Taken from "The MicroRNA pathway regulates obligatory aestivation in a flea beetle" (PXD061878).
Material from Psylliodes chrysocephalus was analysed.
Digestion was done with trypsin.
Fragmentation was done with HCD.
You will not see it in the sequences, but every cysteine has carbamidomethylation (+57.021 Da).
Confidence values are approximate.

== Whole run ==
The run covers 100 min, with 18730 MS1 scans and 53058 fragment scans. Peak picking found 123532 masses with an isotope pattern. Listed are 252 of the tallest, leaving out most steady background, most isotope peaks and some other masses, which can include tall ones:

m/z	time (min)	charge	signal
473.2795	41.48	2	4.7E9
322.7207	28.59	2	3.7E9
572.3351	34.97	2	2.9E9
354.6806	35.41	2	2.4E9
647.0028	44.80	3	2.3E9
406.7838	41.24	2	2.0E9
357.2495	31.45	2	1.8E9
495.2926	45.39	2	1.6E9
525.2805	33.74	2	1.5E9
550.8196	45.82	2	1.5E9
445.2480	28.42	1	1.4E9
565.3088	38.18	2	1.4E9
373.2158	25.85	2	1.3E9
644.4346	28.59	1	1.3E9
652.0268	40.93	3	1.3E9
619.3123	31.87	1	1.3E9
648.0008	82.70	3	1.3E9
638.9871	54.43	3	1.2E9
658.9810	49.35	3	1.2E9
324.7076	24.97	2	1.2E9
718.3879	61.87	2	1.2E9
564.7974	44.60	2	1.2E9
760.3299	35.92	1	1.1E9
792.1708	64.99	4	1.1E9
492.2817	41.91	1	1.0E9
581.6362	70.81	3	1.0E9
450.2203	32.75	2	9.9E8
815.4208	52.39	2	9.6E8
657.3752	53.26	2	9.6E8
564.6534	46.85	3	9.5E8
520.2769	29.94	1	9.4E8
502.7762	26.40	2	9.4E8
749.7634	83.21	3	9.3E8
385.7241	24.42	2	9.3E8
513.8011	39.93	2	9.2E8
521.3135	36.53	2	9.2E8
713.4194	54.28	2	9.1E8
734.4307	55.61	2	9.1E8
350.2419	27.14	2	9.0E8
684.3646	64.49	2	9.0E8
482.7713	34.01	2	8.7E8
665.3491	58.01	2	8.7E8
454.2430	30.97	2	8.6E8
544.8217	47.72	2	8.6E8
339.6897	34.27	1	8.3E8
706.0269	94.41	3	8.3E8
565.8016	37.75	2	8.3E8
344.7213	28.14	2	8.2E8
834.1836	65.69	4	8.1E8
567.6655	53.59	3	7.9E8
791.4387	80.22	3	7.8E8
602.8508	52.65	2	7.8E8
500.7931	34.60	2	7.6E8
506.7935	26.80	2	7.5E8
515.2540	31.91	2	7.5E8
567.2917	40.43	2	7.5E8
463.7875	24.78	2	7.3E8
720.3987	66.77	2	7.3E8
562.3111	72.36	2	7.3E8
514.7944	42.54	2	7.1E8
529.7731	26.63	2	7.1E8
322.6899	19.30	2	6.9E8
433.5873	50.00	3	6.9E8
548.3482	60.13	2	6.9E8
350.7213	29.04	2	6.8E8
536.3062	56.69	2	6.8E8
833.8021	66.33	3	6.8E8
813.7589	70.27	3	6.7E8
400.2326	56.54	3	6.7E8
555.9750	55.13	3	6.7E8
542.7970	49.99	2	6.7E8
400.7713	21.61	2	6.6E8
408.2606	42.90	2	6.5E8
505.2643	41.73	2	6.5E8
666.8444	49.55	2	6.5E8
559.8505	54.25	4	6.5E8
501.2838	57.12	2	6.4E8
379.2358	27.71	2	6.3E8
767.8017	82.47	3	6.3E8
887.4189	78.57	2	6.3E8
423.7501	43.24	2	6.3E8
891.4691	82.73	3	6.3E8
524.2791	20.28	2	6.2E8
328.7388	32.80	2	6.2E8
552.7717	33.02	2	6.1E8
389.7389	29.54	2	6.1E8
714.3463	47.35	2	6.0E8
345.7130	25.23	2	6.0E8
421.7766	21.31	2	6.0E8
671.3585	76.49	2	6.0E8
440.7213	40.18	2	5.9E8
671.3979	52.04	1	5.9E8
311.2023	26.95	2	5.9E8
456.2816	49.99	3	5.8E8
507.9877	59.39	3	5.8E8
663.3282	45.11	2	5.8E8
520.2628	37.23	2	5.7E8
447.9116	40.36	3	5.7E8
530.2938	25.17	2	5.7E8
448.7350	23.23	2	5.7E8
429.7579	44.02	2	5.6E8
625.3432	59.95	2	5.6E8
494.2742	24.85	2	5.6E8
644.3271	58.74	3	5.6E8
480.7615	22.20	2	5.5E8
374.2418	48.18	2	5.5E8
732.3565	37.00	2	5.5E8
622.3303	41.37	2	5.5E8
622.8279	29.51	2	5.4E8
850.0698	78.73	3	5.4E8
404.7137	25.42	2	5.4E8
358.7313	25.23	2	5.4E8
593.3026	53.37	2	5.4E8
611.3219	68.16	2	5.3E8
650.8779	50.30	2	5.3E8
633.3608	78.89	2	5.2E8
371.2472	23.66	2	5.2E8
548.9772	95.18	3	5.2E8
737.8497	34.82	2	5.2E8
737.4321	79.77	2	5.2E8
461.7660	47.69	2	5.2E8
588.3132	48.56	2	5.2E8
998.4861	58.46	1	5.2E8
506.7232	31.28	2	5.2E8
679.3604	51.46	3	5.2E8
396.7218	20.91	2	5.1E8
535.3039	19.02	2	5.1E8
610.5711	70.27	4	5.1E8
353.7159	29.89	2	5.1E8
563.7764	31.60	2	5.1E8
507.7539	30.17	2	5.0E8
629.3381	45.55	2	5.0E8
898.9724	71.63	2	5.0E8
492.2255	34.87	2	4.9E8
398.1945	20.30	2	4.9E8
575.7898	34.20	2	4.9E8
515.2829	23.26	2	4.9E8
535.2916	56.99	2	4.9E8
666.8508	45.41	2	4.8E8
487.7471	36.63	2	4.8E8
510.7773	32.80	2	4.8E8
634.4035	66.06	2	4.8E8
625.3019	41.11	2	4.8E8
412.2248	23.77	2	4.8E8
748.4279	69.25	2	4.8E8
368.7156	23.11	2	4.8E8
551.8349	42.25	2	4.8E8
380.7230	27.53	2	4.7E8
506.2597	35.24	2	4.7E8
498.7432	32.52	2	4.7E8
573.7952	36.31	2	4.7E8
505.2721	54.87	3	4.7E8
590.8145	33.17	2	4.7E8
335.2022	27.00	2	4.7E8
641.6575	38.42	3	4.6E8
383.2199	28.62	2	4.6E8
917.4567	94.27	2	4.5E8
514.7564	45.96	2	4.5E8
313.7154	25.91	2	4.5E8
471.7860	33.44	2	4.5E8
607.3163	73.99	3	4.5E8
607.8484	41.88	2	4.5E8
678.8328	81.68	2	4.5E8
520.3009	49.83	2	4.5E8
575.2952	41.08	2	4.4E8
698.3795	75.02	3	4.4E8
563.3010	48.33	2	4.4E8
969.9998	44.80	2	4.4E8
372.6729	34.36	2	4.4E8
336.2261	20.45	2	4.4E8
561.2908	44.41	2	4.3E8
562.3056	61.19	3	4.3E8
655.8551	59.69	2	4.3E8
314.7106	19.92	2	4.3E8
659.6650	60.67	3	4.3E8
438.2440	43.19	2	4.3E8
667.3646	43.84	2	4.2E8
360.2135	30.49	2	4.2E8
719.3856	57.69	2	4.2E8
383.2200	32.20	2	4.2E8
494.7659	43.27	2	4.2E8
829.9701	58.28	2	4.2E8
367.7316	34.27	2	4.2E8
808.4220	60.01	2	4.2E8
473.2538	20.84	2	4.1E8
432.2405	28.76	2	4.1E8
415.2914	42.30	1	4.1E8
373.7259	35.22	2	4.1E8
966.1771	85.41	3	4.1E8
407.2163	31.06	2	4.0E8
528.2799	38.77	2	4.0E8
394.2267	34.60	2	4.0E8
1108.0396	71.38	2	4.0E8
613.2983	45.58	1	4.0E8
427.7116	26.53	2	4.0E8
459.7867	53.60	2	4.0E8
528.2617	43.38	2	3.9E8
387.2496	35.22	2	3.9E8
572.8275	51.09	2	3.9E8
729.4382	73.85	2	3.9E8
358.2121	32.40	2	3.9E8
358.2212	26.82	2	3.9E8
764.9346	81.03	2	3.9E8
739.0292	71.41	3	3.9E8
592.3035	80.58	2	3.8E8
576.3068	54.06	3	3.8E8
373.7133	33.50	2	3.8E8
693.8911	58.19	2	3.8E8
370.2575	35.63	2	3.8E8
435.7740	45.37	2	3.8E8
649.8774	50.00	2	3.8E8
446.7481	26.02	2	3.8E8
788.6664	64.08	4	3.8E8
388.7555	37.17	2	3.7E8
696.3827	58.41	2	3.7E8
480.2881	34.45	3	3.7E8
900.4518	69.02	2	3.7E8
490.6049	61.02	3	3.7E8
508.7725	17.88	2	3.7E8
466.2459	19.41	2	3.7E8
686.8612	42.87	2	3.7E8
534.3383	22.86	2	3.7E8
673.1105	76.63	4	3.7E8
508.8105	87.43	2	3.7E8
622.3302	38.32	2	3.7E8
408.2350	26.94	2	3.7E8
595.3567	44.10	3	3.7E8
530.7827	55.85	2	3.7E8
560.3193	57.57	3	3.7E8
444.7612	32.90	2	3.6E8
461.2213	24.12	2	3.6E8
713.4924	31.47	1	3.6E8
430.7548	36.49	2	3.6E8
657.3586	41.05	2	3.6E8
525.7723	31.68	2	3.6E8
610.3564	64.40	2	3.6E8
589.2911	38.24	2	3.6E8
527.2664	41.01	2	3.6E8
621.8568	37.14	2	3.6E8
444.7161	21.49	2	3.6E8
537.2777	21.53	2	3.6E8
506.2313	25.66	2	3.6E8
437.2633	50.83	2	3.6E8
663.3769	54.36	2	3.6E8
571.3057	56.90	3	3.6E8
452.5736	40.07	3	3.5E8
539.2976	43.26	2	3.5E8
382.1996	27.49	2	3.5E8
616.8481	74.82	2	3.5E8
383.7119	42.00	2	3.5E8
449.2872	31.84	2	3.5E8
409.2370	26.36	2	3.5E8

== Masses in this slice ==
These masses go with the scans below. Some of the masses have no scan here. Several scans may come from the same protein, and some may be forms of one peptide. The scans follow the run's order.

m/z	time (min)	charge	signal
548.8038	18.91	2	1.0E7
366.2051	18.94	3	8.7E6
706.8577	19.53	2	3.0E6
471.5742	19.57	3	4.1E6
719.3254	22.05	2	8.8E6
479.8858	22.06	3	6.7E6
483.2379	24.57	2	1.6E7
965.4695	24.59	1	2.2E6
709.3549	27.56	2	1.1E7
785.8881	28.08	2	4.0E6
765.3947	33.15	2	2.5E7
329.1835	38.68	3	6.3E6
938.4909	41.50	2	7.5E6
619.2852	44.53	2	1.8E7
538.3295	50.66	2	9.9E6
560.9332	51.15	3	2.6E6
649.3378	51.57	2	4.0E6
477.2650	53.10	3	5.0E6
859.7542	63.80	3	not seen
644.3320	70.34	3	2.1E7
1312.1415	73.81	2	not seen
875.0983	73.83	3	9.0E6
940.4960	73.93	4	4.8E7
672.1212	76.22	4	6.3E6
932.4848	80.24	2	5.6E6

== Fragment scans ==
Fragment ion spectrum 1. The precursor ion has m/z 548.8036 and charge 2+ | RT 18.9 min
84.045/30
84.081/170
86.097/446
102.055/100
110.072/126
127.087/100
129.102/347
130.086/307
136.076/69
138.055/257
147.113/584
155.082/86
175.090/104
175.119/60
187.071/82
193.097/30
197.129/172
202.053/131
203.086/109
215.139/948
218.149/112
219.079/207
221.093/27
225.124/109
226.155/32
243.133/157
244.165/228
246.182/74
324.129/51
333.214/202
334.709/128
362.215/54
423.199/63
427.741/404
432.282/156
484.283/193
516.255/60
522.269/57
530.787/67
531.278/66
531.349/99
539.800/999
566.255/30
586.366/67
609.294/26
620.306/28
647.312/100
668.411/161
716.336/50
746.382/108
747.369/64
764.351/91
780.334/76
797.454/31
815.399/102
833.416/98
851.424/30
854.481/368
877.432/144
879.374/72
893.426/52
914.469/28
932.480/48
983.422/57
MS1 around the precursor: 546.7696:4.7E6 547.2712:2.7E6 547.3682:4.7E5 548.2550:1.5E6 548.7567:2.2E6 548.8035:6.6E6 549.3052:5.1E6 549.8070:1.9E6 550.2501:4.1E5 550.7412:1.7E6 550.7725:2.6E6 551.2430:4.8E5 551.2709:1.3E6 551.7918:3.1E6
Peak labels:
147.11 → y1 +K
246.18 → y2 +V
333.21 → y3 +S
432.28 → y4 +V
531.35 → y5 +V
668.41 → y6 +H
334.71 → y6++
797.45 → y7 +E
854.48 → y8 +G
427.74 → y8++
484.28 → y9++ +I
243.13 → b2 +EI
566.26 → b5 +GEH
851.42 → b8 +VVS
129.10 → y1-H2O
130.09 → y1-NH3
225.12 → b2-H2O
647.31 → b6-H2O
746.38 → b7-H2O
833.42 → b8-H2O
932.48 → b9-H2O
102.06 → a1
215.14 → a2
539.80 → precursor-H2O++
187.07 → int. GE
324.13 → int. GEH
423.20 → int. GEHV
84.05 → imm E-H2O
84.08 → imm K-NH3
86.10 → imm L/I
110.07 → imm H
Peptide: EIGEHVVSVK, firm
From: Filamin (PSYICH_LOCUS4462, A0A9P0GBA2)

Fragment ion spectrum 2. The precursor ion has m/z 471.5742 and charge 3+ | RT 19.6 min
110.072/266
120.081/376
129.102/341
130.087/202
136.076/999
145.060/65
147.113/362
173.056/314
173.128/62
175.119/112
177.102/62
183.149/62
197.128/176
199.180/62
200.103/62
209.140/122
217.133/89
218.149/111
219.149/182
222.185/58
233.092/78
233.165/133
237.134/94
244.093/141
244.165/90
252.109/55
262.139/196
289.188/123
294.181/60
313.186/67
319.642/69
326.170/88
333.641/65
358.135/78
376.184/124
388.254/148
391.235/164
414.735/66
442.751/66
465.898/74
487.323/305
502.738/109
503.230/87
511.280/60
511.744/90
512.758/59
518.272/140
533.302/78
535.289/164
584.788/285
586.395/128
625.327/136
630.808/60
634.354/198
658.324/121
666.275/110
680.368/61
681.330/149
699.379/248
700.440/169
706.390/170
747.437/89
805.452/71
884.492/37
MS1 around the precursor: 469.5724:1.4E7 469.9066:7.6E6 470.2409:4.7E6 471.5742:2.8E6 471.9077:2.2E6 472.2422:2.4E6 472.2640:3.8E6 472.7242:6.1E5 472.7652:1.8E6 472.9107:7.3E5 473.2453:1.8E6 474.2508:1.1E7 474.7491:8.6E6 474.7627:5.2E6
Peak labels:
147.11 → y1 +K
294.18 → y2 +F
391.24 → y3 +P
535.29 → y5 +GS
634.35 → y6 +V
747.44 → y7 +I
884.49 → y8 +H
442.75 → y8++
511.28 → y9++ +H
625.33 → y11++ +NN
666.28 → b5
333.64 → b5++
511.74 → b9++
129.10 → y1-H2O
130.09 → y1-NH3
502.74 → b9-H2O++
503.23 → b9-NH3++
465.90 → precursor-NH3+++
145.06 → int. GS
252.11 → int. NH
110.07 → imm H
120.08 → imm F
136.08 → imm Y
Peptide: YNNHHIVGSPFK, firm
From: Filamin (PSYICH_LOCUS4462, A0A9P0GBA2)

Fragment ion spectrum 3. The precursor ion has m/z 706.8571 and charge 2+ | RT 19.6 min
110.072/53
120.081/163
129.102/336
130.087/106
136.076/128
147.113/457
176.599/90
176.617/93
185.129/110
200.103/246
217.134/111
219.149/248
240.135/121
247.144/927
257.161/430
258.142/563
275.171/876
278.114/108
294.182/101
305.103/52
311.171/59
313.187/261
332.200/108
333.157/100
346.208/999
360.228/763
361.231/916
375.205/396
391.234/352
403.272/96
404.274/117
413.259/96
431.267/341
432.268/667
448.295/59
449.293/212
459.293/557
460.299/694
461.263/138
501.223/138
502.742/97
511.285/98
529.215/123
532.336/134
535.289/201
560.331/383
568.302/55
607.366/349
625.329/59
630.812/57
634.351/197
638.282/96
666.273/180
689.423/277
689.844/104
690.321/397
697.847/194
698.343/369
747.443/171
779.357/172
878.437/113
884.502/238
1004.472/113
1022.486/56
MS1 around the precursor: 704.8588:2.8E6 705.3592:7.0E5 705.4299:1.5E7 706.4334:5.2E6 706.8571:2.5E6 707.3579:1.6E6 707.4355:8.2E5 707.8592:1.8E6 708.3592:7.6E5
Same neutral mass as scan 2, at another charge and at about the same time. Shared peaks include scan 2's y2, y3, y5, y6, y7, y8, y9++ and y11++.
Peak labels:
147.11 → y1 +K
294.18 → y2 +F
391.23 → y3 +P
535.29 → y5 +GS
634.35 → y6 +V
747.44 → y7 +I
884.50 → y8 +H
511.29 → y9++ +H
568.30 → y10++ +N
625.33 → y11++ +N
278.11 → b2 +YN
529.22 → b4 +NH
666.27 → b5 +H
779.36 → b6 +I
878.44 → b7 +V
1022.49 → b9 +GS
129.10 → y1-H2O
130.09 → y1-NH3
1004.47 → b9-H2O
502.74 → b9-H2O++
501.22 → a4
638.28 → a5
697.85 → precursor-H2O++
698.34 → precursor-NH3++
110.07 → imm H
120.08 → imm F
136.08 → imm Y
Peptide: YNNHHIVGSPFK, firm
From: Filamin (PSYICH_LOCUS4462, A0A9P0GBA2)

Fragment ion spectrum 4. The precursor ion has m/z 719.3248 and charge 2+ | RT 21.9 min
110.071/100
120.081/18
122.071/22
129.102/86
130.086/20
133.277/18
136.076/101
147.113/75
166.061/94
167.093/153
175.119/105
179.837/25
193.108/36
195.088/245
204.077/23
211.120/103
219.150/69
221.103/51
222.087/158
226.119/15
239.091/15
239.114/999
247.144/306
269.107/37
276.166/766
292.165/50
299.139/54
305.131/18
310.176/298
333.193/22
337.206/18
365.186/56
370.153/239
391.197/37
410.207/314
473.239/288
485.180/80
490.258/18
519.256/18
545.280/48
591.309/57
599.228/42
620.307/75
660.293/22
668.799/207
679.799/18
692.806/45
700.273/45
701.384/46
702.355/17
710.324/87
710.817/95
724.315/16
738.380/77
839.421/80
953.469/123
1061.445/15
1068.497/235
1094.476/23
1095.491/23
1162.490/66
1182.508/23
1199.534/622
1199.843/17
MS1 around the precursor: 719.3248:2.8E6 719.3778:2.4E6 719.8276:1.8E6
Peak labels:
175.12 → y1 +R
276.17 → y2 +T
391.20 → y3 +D
490.26 → y4 +V
591.31 → y5 +T
738.38 → y6 +F
839.42 → y7 +T
953.47 → y8 +N
1068.50 → y9 +D
1199.53 → y10 +M
668.80 → y11++ +H
239.11 → b2 +TH
370.15 → b3 +M
485.18 → b4 +D
599.23 → b5 +N
700.27 → b6 +T
1162.49 → b10
473.24 → y4-NH3
1182.51 → y10-NH3
660.29 → y11-NH3++
221.10 → b2-H2O
211.12 → a2
710.32 → precursor-H2O++
710.82 → precursor-NH3++
269.11 → int. HM
110.07 → imm H
120.08 → imm F
Peptide: THMDNTFTVDTR, firm
From: Filamin (PSYICH_LOCUS4462, A0A9P0GBA2)

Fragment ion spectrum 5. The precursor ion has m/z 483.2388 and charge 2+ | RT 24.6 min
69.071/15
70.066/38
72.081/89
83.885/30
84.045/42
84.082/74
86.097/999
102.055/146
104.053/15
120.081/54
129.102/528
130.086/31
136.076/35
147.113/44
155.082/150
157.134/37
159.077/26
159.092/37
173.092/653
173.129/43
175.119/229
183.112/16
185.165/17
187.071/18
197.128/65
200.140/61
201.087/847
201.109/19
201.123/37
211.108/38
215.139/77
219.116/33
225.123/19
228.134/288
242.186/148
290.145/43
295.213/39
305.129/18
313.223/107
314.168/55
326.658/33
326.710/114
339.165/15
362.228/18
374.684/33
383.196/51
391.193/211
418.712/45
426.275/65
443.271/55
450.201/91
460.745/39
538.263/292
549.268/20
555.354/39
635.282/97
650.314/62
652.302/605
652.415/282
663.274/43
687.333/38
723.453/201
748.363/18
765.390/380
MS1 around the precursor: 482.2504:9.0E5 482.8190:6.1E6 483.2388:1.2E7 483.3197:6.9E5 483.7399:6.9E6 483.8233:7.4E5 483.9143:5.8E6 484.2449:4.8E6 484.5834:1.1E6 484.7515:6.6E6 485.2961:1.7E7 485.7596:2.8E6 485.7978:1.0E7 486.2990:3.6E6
Peak labels:
175.12 → y1 +R
290.15 → y2 +D
391.19 → y3 +T
538.26 → y4 +F
652.30 → y5 +N
326.66 → y5++
765.39 → y6 +I
383.20 → y6++
201.09 → b2 +AE
314.17 → b3 +I
635.28 → y5-NH3
748.36 → y6-NH3
374.68 → y6-NH3++
173.09 → a2
200.14 → int. IN-CO
228.13 → int. IN
84.05 → imm E-H2O
86.10 → imm L/I
102.06 → imm E
120.08 → imm F
Peptide: AEINFTDR, firm
From: Filamin (PSYICH_LOCUS4462, A0A9P0GBA2)

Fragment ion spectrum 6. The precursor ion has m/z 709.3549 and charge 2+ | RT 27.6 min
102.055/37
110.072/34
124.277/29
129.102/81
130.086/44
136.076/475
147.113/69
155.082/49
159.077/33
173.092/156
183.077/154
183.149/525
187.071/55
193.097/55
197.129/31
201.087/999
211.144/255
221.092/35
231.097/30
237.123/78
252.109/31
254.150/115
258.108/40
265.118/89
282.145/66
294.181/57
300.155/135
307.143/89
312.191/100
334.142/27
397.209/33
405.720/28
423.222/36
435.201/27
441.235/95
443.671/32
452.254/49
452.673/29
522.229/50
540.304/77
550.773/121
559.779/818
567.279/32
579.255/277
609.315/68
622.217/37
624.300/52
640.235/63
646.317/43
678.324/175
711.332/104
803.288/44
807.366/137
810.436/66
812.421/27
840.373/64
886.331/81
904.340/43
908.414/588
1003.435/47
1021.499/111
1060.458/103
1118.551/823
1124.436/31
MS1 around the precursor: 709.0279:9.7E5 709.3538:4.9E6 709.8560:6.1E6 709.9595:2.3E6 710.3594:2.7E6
Peak labels:
147.11 → y1 +K
307.14 → y2 +C
435.20 → y3 +Q
522.23 → y4 +S
579.26 → y5 +G
678.32 → y6 +V
807.37 → y7 +E
908.41 → y8 +T
1021.50 → y9 +I
1118.55 → y10 +P
559.78 → y10++
609.32 → y11++ +V
201.09 → b2 +EA
300.16 → b3 +V
397.21 → b4 +P
129.10 → y1-H2O
130.09 → y1-NH3
550.77 → y10-H2O++
183.08 → b2-H2O
282.15 → b3-H2O
102.06 → a1
173.09 → a2
183.15 → int. PI-CO
197.13 → int. VP
211.14 → int. PI
231.10 → int. TE
294.18 → int. PIT-H2O
312.19 → int. PIT
441.24 → int. PITE
540.30 → int. PITEV
Peptide: EAVPITEVGSQCK, firm
From: Filamin (PSYICH_LOCUS4462, A0A9P0GBA2)

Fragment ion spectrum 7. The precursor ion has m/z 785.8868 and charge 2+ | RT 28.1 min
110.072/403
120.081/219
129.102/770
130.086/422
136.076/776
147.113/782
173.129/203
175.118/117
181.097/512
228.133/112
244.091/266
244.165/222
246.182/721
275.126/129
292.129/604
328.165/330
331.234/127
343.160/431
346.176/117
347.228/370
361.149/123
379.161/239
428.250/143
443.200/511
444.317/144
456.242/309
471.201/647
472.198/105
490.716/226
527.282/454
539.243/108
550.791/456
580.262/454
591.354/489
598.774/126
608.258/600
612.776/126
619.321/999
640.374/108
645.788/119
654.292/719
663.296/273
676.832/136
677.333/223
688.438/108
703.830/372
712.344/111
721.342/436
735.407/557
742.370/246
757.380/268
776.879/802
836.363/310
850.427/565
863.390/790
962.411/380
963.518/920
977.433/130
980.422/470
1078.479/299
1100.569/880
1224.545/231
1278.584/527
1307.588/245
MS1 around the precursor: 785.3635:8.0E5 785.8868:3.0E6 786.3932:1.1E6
Peak labels:
147.11 → y1 +K
246.18 → y2 +V
347.23 → y3 +T
591.35 → y5 +PF
735.41 → y7 +GS
850.43 → y8 +D
963.52 → y9 +L
1100.57 → y10 +H
550.79 → y10++
619.32 → y11++ +H
676.83 → y12++ +D
712.34 → y13++ +A
471.20 → b4
608.26 → b5 +H
721.34 → b6 +L
836.36 → b7 +D
980.42 → b9 +GS
490.72 → b9++
539.24 → b10++ +P
1224.55 → b11 +F
612.78 → b11++
663.30 → b12++ +T
129.10 → y1-H2O
130.09 → y1-NH3
962.41 → b9-H2O
1307.59 → b12-H2O
654.29 → b12-H2O++
703.83 → b13-H2O++
580.26 → a5
776.88 → precursor-H2O++
275.13 → int. HH
328.17 → int. PFT-H2O
346.18 → int. PFT
110.07 → imm H
120.08 → imm F
677.33 → y12++ isotope
Peptide: FADHHLDGSPFTVK, firm
From: Filamin (PSYICH_LOCUS4462, A0A9P0GBA2)
Probable co-eluting peptide: YQSLTNPSCLDSGK/2 at m/z 785.36, with b2 292.13, b3 379.16, y8 863.39, y9 977.43, y10 1078.48

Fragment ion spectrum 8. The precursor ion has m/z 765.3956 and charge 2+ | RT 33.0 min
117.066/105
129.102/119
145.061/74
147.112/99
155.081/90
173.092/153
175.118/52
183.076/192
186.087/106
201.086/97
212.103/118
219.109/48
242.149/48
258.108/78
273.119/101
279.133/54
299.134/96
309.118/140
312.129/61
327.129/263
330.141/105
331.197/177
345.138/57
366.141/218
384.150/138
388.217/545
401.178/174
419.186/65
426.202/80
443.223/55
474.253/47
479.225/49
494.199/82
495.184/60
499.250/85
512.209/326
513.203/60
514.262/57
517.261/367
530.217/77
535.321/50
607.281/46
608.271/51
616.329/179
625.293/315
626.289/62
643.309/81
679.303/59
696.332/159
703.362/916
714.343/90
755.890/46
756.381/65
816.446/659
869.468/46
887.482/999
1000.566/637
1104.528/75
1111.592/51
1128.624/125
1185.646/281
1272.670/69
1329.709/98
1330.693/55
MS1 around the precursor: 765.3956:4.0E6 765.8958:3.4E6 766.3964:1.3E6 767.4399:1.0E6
Peak labels:
147.11 → y1 +K
331.20 → y3 +PS
388.22 → y4 +G
517.26 → y5 +E
616.33 → y6 +V
703.36 → y7 +S
816.45 → y8 +I
887.48 → y9 +A
1000.57 → y10 +L
1128.62 → y11 +Q
1185.65 → y12 +G
1272.67 → y13 +S
1329.71 → y14 +G
201.09 → b2 +EA
258.11 → b3 +G
345.14 → b4 +S
530.22 → b6 +GQ
643.31 → b7 +L
714.34 → b8 +A
129.10 → y1-H2O
499.25 → y5-H2O
869.47 → y9-H2O
1111.59 → y11-NH3
183.08 → b2-H2O
327.13 → b4-H2O
384.15 → b5-H2O
512.21 → b6-H2O
625.29 → b7-H2O
696.33 → b8-H2O
173.09 → a2
756.38 → precursor-H2O++
117.07 → int. GS-CO
145.06 → int. GS
155.08 → int. GP
186.09 → int. GQ
242.15 → int. QL
273.12 → int. SGQ
330.14 → int. GSGQ
Peptide: EAGSGQLAISVEGPSK, firm
From: Filamin (PSYICH_LOCUS4462, A0A9P0GBA2)

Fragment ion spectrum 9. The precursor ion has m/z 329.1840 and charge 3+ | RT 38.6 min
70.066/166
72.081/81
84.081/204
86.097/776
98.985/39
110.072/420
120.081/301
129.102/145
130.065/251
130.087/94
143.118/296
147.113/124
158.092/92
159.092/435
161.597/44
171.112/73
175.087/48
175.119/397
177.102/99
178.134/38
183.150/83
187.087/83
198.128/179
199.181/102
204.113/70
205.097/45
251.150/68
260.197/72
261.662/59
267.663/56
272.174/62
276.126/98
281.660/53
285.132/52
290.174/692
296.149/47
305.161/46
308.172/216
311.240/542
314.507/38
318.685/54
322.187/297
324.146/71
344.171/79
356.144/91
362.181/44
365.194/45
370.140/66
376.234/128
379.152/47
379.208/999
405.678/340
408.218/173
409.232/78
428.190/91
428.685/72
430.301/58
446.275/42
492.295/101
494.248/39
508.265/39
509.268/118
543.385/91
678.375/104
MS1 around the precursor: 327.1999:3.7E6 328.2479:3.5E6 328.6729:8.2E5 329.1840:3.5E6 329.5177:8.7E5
Peak labels:
175.12 → y1 +R
322.19 → y2 +F
161.60 → y2++
379.21 → y3 +G
492.30 → y4 +L
678.38 → y5 +W
408.22 → y6++ +H
171.11 → b2 +GL
308.17 → b3 +H
494.25 → b4 +W
158.09 → y1-NH3
305.16 → y2-NH3
362.18 → y3-NH3
143.12 → a2
177.10 → int. GF-CO
205.10 → int. GF
251.15 → int. LH
296.15 → int. HW-CO
324.15 → int. HW
86.10 → imm L/I
110.07 → imm H
120.08 → imm F
159.09 → imm W
Peptide: GLHWLGFR, firm
From: Fibrinogen C-terminal domain-containing protein (PSYICH_LOCUS8608, A0A9P0GAR7)

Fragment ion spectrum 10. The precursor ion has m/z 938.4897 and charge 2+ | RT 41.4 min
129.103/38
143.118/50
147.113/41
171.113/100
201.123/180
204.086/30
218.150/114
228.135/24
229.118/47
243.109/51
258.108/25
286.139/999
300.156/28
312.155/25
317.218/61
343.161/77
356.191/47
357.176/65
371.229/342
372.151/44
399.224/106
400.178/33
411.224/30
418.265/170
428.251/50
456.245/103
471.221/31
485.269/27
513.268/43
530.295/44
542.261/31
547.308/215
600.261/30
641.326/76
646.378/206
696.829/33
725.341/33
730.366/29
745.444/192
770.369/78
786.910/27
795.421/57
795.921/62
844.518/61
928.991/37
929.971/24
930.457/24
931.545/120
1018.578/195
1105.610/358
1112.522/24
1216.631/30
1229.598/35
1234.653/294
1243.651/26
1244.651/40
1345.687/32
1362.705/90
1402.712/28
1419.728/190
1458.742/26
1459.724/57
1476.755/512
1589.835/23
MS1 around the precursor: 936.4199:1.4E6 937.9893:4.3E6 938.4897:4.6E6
Peak labels:
147.11 → y1 +K
218.15 → y2 +A
317.22 → y3 +V
418.27 → y4 +T
547.31 → y5 +E
646.38 → y6 +V
745.44 → y7 +V
844.52 → y8 +V
931.55 → y9 +S
1018.58 → y10 +S
1105.61 → y11 +S
1234.65 → y12 +E
1362.71 → y13 +Q
1419.73 → y14 +G
1476.76 → y15 +G
1589.84 → y16 +I
795.42 → y16++
171.11 → b2 +VA
286.14 → b3 +D
399.22 → b4 +I
456.25 → b5 +G
513.27 → b6 +G
641.33 → b7 +Q
770.37 → b8 +E
1229.60 → b13
129.10 → y1-H2O
201.12 → y2-NH3
1216.63 → y12-H2O
1345.69 → y13-NH3
1402.71 → y14-NH3
1458.74 → y15-H2O
1459.72 → y15-NH3
730.37 → y15-NH3++
786.91 → y16-NH3++
1112.52 → b12-H2O
143.12 → a2
371.23 → a4
428.25 → a5
485.27 → a6
928.99 → precursor-H2O++
228.14 → int. IGG
229.12 → int. DI
243.11 → int. GGQ
258.11 → int. QE
300.16 → int. ADI
343.16 → int. DIGG
356.19 → int. IGGQ
357.18 → int. ADIG
372.15 → int. GGQE
795.92 → y16++ isotope
Peptide: VADIGGQESSSVVVETVAK with an M+1 precursor, firm
From: Filamin (PSYICH_LOCUS4462, A0A9P0GBA2)

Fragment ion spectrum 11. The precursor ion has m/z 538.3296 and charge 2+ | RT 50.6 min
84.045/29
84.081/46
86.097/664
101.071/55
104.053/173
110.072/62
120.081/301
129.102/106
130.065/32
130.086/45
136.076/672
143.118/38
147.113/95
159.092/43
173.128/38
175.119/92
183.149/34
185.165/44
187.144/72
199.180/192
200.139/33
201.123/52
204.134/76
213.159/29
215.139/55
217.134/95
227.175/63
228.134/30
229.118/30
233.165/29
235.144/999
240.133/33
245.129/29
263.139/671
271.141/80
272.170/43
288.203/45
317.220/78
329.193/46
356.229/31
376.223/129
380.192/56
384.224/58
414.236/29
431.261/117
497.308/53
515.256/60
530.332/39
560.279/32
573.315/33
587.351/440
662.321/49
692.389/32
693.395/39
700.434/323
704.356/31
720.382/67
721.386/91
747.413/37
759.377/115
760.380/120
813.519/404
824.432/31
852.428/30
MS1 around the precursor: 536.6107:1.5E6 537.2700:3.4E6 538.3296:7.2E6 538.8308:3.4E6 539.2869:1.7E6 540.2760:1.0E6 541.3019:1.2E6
Peak labels:
147.11 → y1 +K
204.13 → y2 +G
317.22 → y3 +L
431.26 → y4 +N
530.33 → y5 +V
587.35 → y6 +G
700.43 → y7 +I
813.52 → y8 +I
263.14 → b2 +YV
376.22 → b3 +I
129.10 → y1-H2O
130.09 → y1-NH3
414.24 → y4-NH3
245.13 → b2-H2O
235.14 → a2
185.17 → int. VI-CO
199.18 → int. II-CO
200.14 → int. NL-CO
213.16 → int. VI
227.18 → int. II
228.13 → int. NL
271.14 → int. GVN
384.22 → int. IGVN
84.08 → imm K-NH3
86.10 → imm L/I
136.08 → imm Y
Peptide: YVIIGVNLGK, firm
From: Dihydroorotate dehydrogenase (quinone), mitochondrial (PSYICH_LOCUS7770, A0A9P0CXU7)

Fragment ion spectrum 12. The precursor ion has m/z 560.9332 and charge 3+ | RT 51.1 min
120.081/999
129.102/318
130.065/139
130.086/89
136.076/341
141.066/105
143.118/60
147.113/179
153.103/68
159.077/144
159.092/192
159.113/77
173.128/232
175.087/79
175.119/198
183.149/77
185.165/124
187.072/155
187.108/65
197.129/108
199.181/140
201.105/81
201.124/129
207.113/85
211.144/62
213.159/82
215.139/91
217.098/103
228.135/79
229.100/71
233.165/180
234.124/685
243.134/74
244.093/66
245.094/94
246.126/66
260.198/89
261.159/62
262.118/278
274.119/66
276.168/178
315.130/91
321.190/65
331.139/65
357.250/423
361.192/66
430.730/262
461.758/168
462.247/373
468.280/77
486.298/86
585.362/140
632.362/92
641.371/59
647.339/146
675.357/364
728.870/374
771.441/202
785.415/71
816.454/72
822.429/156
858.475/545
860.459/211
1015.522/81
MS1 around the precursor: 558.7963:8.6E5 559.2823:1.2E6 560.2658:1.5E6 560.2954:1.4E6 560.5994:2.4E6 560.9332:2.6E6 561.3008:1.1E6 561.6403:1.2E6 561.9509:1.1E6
Peak labels:
175.12 → y1 +R
276.17 → y2 +T
462.25 → y3 +W
675.36 → y5 +NV
822.43 → y6 +F
187.07 → b2 +GE
315.13 → b3 +Q
159.08 → a2
120.08 → imm F
159.09 → imm W
Peptide: GEQGEINEFNVWTR with an M+2 precursor, firm
From: Filamin (PSYICH_LOCUS4462, A0A9P0GBA2)

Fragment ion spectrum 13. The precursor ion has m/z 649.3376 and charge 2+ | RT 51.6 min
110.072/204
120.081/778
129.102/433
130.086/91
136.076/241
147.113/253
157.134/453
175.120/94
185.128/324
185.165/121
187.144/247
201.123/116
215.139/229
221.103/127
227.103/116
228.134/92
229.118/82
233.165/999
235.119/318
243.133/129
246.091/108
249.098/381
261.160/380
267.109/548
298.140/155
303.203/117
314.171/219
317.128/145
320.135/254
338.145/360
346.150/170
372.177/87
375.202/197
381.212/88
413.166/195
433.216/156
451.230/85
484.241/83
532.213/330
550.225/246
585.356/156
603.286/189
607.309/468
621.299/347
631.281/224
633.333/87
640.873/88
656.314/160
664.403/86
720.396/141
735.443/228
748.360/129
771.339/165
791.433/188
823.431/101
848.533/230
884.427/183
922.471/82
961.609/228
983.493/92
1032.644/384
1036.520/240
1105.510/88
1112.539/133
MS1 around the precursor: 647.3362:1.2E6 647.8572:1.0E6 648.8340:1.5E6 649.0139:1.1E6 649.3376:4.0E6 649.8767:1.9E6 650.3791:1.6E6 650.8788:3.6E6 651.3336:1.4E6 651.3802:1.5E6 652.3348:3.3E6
Peak labels:
147.11 → y1 +K
381.21 → y3 +AY
607.31 → y5 +PE
720.40 → y6 +L
791.43 → y7 +A
922.47 → y8 +M
1036.52 → y9 +N
261.16 → b2 +FI
375.20 → b3 +N
129.10 → y1-H2O
130.09 → y1-NH3
233.17 → a2
298.14 → int. PEA
317.13 → int. NMA
120.08 → imm F
136.08 → imm Y
Peptide: FINMALPEAYK with an M+1 precursor, firm
From: Fibrinogen C-terminal domain-containing protein (PSYICH_LOCUS8608, A0A9P0GAR7)

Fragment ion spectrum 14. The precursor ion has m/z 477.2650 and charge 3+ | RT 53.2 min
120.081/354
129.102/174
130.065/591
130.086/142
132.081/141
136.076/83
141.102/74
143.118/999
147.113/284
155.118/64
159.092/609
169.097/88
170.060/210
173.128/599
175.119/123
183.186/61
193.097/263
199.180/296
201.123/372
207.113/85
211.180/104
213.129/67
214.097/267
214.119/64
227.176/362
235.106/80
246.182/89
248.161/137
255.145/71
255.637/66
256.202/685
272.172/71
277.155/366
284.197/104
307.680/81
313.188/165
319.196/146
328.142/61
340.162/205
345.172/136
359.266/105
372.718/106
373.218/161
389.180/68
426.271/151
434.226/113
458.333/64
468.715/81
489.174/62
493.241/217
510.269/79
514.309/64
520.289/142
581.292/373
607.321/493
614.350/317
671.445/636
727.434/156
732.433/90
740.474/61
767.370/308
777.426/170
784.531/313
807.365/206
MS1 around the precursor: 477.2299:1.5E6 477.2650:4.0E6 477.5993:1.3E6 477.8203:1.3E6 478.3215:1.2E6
Peak labels:
175.12 → y1 +R
272.17 → y2 +P
373.22 → y3 +T
520.29 → y4 +F
607.32 → y5 +S
777.43 → y7 +GI
201.12 → b2 +SL
255.15 → y2-NH3
173.13 → a2
120.08 → imm F
Peptide: SLPAGNIGISFTPR, firm
From: Filamin (PSYICH_LOCUS4462, A0A9P0GBA2)
Probable co-eluting peptide: WWFDATK/2 at m/z 477.23, with y1 147.11, y2 248.16, y3 319.20, y4 434.23, y5 581.29, y6 767.37

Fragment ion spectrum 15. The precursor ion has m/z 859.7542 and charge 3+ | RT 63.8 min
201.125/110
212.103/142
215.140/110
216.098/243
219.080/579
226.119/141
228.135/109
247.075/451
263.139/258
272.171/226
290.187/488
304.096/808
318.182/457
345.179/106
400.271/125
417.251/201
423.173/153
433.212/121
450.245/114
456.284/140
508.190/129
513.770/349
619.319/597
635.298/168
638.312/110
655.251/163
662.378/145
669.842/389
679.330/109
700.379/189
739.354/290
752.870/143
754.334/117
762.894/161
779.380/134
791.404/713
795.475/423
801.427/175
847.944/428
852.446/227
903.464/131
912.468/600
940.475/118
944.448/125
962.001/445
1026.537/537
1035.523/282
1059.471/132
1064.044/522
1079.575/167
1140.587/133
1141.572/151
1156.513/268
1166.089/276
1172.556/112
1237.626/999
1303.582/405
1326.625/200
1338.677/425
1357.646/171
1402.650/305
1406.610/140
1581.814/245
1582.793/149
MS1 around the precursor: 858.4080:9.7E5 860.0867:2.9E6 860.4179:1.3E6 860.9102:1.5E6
Peak labels:
272.17 → y2 +PR
400.27 → y3 +K
700.38 → y6 +GNE
801.43 → y7 +T
1026.54 → y9 +PQ
513.77 → y9++
1140.59 → y10 +N
1237.63 → y11 +P
619.32 → y11++
1338.68 → y12 +T
669.84 → y12++
762.89 → y14++ +SV
1581.81 → y15 +G
791.40 → y15++
847.94 → y16++ +I
912.47 → y17++ +E
962.00 → y18++ +V
1035.52 → y19++ +F
1064.04 → y20++ +G
1166.09 → y22++ +GF
247.08 → b2 +DM
304.10 → b3 +G
508.19 → b5 +FG
655.25 → b6 +F
754.33 → b7 +V
903.46 → y17-H2O++
219.08 → a2
201.13 → int. VT
212.10 → int. PN
226.12 → int. PQ
345.18 → int. GSVT
433.21 → int. GFVE
Peptide: DMGFGFVEIGSVTPNPQTGNEKPR, firm
From: Dihydroorotate dehydrogenase (quinone), mitochondrial (PSYICH_LOCUS7770, A0A9P0CXU7)

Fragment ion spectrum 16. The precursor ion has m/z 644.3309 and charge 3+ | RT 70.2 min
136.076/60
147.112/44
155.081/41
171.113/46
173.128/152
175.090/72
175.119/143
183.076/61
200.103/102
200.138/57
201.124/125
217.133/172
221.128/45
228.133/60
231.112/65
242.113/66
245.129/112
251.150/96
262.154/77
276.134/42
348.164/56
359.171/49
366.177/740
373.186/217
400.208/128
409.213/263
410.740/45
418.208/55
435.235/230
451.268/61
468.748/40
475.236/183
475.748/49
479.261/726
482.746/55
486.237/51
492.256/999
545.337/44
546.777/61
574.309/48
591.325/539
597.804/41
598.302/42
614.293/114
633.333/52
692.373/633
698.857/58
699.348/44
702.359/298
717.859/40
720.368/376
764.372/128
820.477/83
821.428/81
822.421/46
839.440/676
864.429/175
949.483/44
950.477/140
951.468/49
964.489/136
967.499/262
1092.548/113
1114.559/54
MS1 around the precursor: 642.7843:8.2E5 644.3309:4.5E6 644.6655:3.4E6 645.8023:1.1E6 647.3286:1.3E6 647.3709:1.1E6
Peak labels:
175.12 → y1 +R
435.24 → y3 +PY
492.26 → y4 +G
591.33 → y5 +V
692.37 → y6 +T
839.44 → y7 +F
967.50 → y8 +Q
1114.56 → y9 +F
366.18 → b3 +DIH
479.26 → b4 +I
633.33 → b6 +PG
720.37 → b7 +S
409.21 → b8++ +P
964.49 → b9 +F
482.75 → b9++
1092.55 → b10 +Q
546.78 → b10++
418.21 → y3-NH3
821.43 → y7-H2O
822.42 → y7-NH3
949.48 → y8-H2O
950.48 → y8-NH3
597.80 → y10-NH3++
717.86 → y13-H2O++
348.16 → b3-H2O
702.36 → b7-H2O
400.21 → b8-H2O++
201.12 → a2
451.27 → a4
155.08 → int. PG
217.13 → int. PF-CO
242.11 → int. PGS
245.13 → int. PF
251.15 → int. IH
276.13 → int. FQ
373.19 → int. PFQ
486.24 → int. PGSPF
614.29 → int. PGSPFQ
136.08 → imm Y
598.30 → y10-NH3++ isotope
Peptide: DIHIPGSPFQFTVGPYR, firm
From: Filamin (PSYICH_LOCUS4462, A0A9P0GBA2)

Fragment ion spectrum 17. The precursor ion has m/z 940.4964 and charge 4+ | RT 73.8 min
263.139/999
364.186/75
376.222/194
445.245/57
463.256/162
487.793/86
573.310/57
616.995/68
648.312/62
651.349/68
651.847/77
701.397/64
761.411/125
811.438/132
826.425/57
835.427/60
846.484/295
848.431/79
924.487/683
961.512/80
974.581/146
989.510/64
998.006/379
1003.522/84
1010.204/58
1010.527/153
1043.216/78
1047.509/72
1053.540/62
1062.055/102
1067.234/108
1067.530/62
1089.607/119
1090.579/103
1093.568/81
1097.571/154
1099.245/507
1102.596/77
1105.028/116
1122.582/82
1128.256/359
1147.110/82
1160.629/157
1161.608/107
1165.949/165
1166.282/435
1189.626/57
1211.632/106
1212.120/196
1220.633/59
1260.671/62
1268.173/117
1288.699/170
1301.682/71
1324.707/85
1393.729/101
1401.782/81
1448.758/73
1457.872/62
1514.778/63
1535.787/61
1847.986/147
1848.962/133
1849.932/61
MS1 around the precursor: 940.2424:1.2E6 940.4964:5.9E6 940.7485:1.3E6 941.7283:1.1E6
Peak labels:
846.48 → y7
974.58 → y8 +K
487.79 → y8++
1089.61 → y9 +D
1160.63 → y10 +A
1288.70 → y11 +Q
1401.78 → y12 +I
701.40 → y12++
811.44 → y14++ +GY
1847.99 → y16 +PE
924.49 → y16++
998.01 → y17++ +F
1062.06 → y18++ +Q
1147.11 → y20++ +VA
1211.63 → y21++ +E
1268.17 → y22++ +L
1324.71 → y23++ +L
1514.78 → y27++
1010.20 → y27+++
1043.22 → y28+++ +V
1099.25 → y30+++ +PA
1128.26 → y31+++ +S
1165.95 → y32+++ +I
263.14 → b2 +VY
376.22 → b3 +I
463.26 → b4 +S
1097.57 → b21++
989.51 → y17-NH3++
1053.54 → y18-NH3++
445.25 → b4-H2O
364.19 → int. YIS
1166.28 → y32+++ isotope
Peptide: VYISPAVGDAHLLEVAQFPEGYIQADKPSQFIVR with an M+1 precursor, firm
From: Filamin (PSYICH_LOCUS4462, A0A9P0GBA2)

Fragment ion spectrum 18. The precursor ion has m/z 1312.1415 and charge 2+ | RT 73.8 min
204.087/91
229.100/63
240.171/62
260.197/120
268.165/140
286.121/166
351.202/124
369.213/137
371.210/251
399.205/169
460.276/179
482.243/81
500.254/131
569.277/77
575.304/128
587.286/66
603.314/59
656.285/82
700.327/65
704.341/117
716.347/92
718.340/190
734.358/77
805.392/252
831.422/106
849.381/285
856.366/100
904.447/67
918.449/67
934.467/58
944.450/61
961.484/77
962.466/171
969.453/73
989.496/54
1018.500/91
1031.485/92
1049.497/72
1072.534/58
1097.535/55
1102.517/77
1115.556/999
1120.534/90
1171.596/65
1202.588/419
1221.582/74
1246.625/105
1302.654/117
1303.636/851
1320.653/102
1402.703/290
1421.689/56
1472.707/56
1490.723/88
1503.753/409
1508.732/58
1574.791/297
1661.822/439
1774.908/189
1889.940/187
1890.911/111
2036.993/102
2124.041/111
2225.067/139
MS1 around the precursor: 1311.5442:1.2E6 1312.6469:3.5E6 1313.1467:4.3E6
Peak labels:
260.20 → y2 +IK
460.28 → y4 +AE
575.30 → y5 +D
704.34 → y6 +E
805.39 → y7 +T
961.48 → y9 +GV
1018.50 → y10 +G
1115.56 → y11 +P
1202.59 → y12 +S
1303.64 → y13 +T
1402.70 → y14 +V
1503.75 → y15 +T
1574.79 → y16 +A
1661.82 → y17 +S
831.42 → y17++
1774.91 → y18 +L
1889.94 → y19 +D
2036.99 → y20 +F
2124.04 → y21 +S
2225.07 → y22 +T
1246.63 → y25++ +PGI
229.10 → b2 +MP
286.12 → b3 +G
399.21 → b4 +I
500.25 → b5 +T
587.29 → b6 +S
734.36 → b7 +F
849.38 → b8 +D
962.47 → b9 +L
1049.50 → b10 +S
1120.53 → b11 +A
1221.58 → b12 +T
1320.65 → b13 +V
1421.69 → b14 +T
1508.73 → b15 +S
1097.54 → y11-H2O
482.24 → b5-H2O
569.28 → b6-H2O
716.35 → b7-H2O
944.45 → b9-H2O
1031.49 → b10-H2O
1102.52 → b11-H2O
1490.72 → b15-H2O
371.21 → a4
934.47 → a9
268.17 → int. PGI
369.21 → int. PGIT
603.31 → int. PGITSF
Peptide: MPGITSFDLSATVTSPGGVTEDAEIK, firm
From: Filamin (PSYICH_LOCUS4462, A0A9P0GBA2)

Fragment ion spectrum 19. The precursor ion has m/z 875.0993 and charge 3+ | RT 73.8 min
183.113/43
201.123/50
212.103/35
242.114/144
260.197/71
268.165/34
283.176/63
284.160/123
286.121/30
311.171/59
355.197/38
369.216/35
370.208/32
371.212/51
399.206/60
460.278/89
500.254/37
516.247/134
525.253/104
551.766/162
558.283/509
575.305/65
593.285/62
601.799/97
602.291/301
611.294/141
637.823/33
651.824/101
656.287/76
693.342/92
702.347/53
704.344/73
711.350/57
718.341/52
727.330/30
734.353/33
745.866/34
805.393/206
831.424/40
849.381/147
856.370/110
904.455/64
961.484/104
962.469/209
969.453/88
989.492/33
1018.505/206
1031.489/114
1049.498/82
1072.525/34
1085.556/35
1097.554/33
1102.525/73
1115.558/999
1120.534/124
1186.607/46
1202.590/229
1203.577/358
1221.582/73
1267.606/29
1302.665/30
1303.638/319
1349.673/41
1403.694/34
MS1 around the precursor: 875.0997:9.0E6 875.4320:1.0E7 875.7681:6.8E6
The same neutral mass as scan 18, in a different charge state and at about the same time. Shared peaks include scan 18's y5, y6, y7, y9, y10, y11, y12 and y13.
Peak labels:
260.20 → y2 +IK
460.28 → y4 +AE
575.31 → y5 +D
704.34 → y6 +E
805.39 → y7 +T
904.46 → y8 +V
961.48 → y9 +G
1018.51 → y10 +G
1115.56 → y11 +P
558.28 → y11++
1202.59 → y12 +S
601.80 → y12++
1303.64 → y13 +T
831.42 → y25+++
286.12 → b3 +MPG
399.21 → b4 +I
500.25 → b5 +T
734.35 → b7 +SF
849.38 → b8 +D
962.47 → b9 +L
1049.50 → b10 +S
1120.53 → b11 +A
1221.58 → b12 +T
1097.55 → y11-H2O
593.29 → y12-NH3++
693.34 → y14-NH3++
1031.49 → b10-H2O
1102.53 → b11-H2O
1203.58 → b12-H2O
1403.69 → b14-H2O
371.21 → a4
183.11 → int. LS-H2O
201.12 → int. LS
212.10 → int. PGG
242.11 → int. SPG
268.17 → int. PGI
311.17 → int. PGGV
369.22 → int. PGIT
Peptide: MPGITSFDLSATVTSPGGVTEDAEIK, good
From: Filamin (PSYICH_LOCUS4462, A0A9P0GBA2)

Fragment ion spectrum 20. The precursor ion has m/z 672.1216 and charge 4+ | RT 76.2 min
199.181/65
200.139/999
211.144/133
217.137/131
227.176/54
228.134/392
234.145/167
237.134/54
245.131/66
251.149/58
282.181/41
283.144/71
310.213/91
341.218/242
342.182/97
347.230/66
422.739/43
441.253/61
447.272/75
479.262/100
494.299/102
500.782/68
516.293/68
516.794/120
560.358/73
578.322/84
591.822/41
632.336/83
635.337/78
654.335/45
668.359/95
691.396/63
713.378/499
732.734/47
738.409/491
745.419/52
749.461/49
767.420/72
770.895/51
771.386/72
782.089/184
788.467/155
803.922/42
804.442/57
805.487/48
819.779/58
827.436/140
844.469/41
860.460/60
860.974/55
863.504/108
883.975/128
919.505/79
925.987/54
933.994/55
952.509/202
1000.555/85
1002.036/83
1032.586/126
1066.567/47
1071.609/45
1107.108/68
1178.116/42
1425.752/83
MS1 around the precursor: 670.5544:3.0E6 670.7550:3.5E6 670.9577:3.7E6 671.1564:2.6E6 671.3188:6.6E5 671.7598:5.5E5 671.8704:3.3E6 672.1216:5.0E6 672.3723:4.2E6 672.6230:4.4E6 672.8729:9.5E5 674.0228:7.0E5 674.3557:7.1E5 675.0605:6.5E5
Peak labels:
234.15 → y2 +SK
347.23 → y3 +L
494.30 → y4 +F
749.46 → y7 +AAI
863.50 → y8 +N
1000.56 → y9 +H
500.78 → y9++
1071.61 → y10 +A
1425.75 → y13 +PEQ
713.38 → y13++
770.90 → y14++ +D
827.44 → y15++ +L
883.98 → y16++ +L
952.51 → y17++ +H
635.34 → y17+++
1002.04 → y18++ +V
668.36 → y18+++
1107.11 → y20++ +PI
738.41 → y20+++
782.09 → y21+++ +M
819.78 → y22+++ +I
228.13 → b2 +NL
341.22 → b3 +I
591.82 → y11-NH3++
200.14 → a2
199.18 → int. LI-CO
211.14 → int. PI
217.14 → int. IM-CO
227.18 → int. LI
237.13 → int. VH
245.13 → int. IM
251.15 → int. HL
310.21 → int. PIV
342.18 → int. IMP
441.25 → int. MPIV
447.27 → int. PIVH
479.26 → int. HLLD
560.36 → int. PIVHL
Peptide: NLIMPIVHLLDPEQAHNAAIFLSK with an M+1 precursor, firm
From: Dihydroorotate dehydrogenase (quinone), mitochondrial (PSYICH_LOCUS7770, A0A9P0CXU7)

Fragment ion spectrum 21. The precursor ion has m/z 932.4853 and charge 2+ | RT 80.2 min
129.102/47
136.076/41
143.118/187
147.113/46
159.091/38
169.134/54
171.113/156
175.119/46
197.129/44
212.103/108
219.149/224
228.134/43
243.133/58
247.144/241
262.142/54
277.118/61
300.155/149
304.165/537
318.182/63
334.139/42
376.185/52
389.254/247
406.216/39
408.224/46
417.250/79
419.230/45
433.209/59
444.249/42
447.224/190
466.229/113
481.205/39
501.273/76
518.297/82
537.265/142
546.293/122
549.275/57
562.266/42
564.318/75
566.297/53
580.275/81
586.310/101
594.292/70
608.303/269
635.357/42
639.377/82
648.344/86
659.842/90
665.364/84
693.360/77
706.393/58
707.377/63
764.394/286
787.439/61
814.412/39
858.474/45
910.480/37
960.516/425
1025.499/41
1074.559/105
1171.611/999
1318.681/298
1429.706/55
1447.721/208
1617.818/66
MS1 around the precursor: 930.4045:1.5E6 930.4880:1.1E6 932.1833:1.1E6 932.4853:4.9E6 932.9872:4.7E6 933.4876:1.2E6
Peak labels:
147.11 → y1 +K
262.14 → y2 +D
466.23 → y4 +GF
537.27 → y5 +A
608.30 → y6 +A
707.38 → y7 +V
764.39 → y8 +G
960.52 → y10 +PV
1074.56 → y11 +N
1171.61 → y12 +P
586.31 → y12++
1318.68 → y13 +F
659.84 → y13++
1447.72 → y14 +E
1617.82 → y16 +GI
247.14 → b2 +VF
304.17 → b3 +G
417.25 → b4 +I
546.29 → b5 +E
693.36 → b6 +F
129.10 → y1-H2O
1429.71 → y14-H2O
219.15 → a2
389.25 → a4
518.30 → a5
665.36 → a6
143.12 → int. GI-CO
169.13 → int. PV-CO
171.11 → int. GI
197.13 → int. PV
212.10 → int. PN
228.13 → int. GVA
243.13 → int. IE
277.12 → int. EF
300.16 → int. GIE
318.18 → int. FGI
408.22 → int. PNPV
447.22 → int. FGIE
564.32 → int. PNPVGV
Peptide: VFGIEFPNPVGVAAGFDK, firm
From: Dihydroorotate dehydrogenase (quinone), mitochondrial (PSYICH_LOCUS7770, A0A9P0CXU7)

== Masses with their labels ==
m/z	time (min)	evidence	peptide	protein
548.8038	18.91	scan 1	EIGEHVVSVK	Filamin (A0A9P0GBA2)
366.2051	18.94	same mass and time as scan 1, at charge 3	EIGEHVVSVK	Filamin (A0A9P0GBA2)
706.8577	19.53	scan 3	YNNHHIVGSPFK	Filamin (A0A9P0GBA2)
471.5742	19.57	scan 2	YNNHHIVGSPFK	Filamin (A0A9P0GBA2)
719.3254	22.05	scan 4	THMDNTFTVDTR	Filamin (A0A9P0GBA2)
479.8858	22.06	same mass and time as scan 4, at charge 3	THMDNTFTVDTR	Filamin (A0A9P0GBA2)
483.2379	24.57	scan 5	AEINFTDR	Filamin (A0A9P0GBA2)
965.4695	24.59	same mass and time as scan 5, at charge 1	AEINFTDR	Filamin (A0A9P0GBA2)
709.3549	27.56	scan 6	EAVPITEVGSQCK	Filamin (A0A9P0GBA2)
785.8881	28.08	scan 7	FADHHLDGSPFTVK	Filamin (A0A9P0GBA2)
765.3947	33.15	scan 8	EAGSGQLAISVEGPSK	Filamin (A0A9P0GBA2)
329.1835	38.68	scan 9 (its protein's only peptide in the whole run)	GLHWLGFR	Fibrinogen C-terminal domain-containing protein (A0A9P0GAR7) (rests on one peptide)
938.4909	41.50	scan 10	VADIGGQESSSVVVETVAK with an M+1 precursor	Filamin (A0A9P0GBA2)
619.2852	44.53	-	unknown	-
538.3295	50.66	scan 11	YVIIGVNLGK	Dihydroorotate dehydrogenase (quinone), mitochondrial (A0A9P0CXU7)
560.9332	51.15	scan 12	GEQGEINEFNVWTR with an M+2 precursor	Filamin (A0A9P0GBA2)
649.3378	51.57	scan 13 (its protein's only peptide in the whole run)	FINMALPEAYK with an M+1 precursor	Fibrinogen C-terminal domain-containing protein (A0A9P0GAR7) (rests on one peptide)
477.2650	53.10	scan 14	SLPAGNIGISFTPR	Filamin (A0A9P0GBA2)
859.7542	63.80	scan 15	DMGFGFVEIGSVTPNPQTGNEKPR	Dihydroorotate dehydrogenase (quinone), mitochondrial (A0A9P0CXU7)
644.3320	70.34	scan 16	DIHIPGSPFQFTVGPYR	Filamin (A0A9P0GBA2)
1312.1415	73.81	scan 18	MPGITSFDLSATVTSPGGVTEDAEIK	Filamin (A0A9P0GBA2)
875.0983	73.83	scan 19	MPGITSFDLSATVTSPGGVTEDAEIK	Filamin (A0A9P0GBA2)
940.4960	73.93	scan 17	VYISPAVGDAHLLEVAQFPEGYIQADKPSQFIVR with an M+1 precursor	Filamin (A0A9P0GBA2)
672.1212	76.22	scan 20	NLIMPIVHLLDPEQAHNAAIFLSK with an M+1 precursor	Dihydroorotate dehydrogenase (quinone), mitochondrial (A0A9P0CXU7)
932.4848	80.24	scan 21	VFGIEFPNPVGVAAGFDK	Dihydroorotate dehydrogenase (quinone), mitochondrial (A0A9P0CXU7)

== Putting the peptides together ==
- Scans 1, 2, 3, 4, 5, 6, 7, 8, 10, 12, 14, 16, 17, 18 and 19: 13 peptides of Filamin (PSYICH_LOCUS4462, A0A9P0GBA2). These scans cover residues 273-296, 334-345, 392-405, 423-435, 440-465, 492-508, 525-562, 582-615, 758-769 and 778-796 of its 904 residues.
- Scans 9 and 13: 2 peptides of Fibrinogen C-terminal domain-containing protein (PSYICH_LOCUS8608, A0A9P0GAR7). These scans cover residues 357-367 and 370-377 of its 395 residues.
- Scans 11, 15, 20 and 21: 4 peptides of Dihydroorotate dehydrogenase (quinone), mitochondrial (PSYICH_LOCUS7770, A0A9P0CXU7). These scans cover residues 34-57, 76-93, 103-126 and 163-172 of its 380 residues.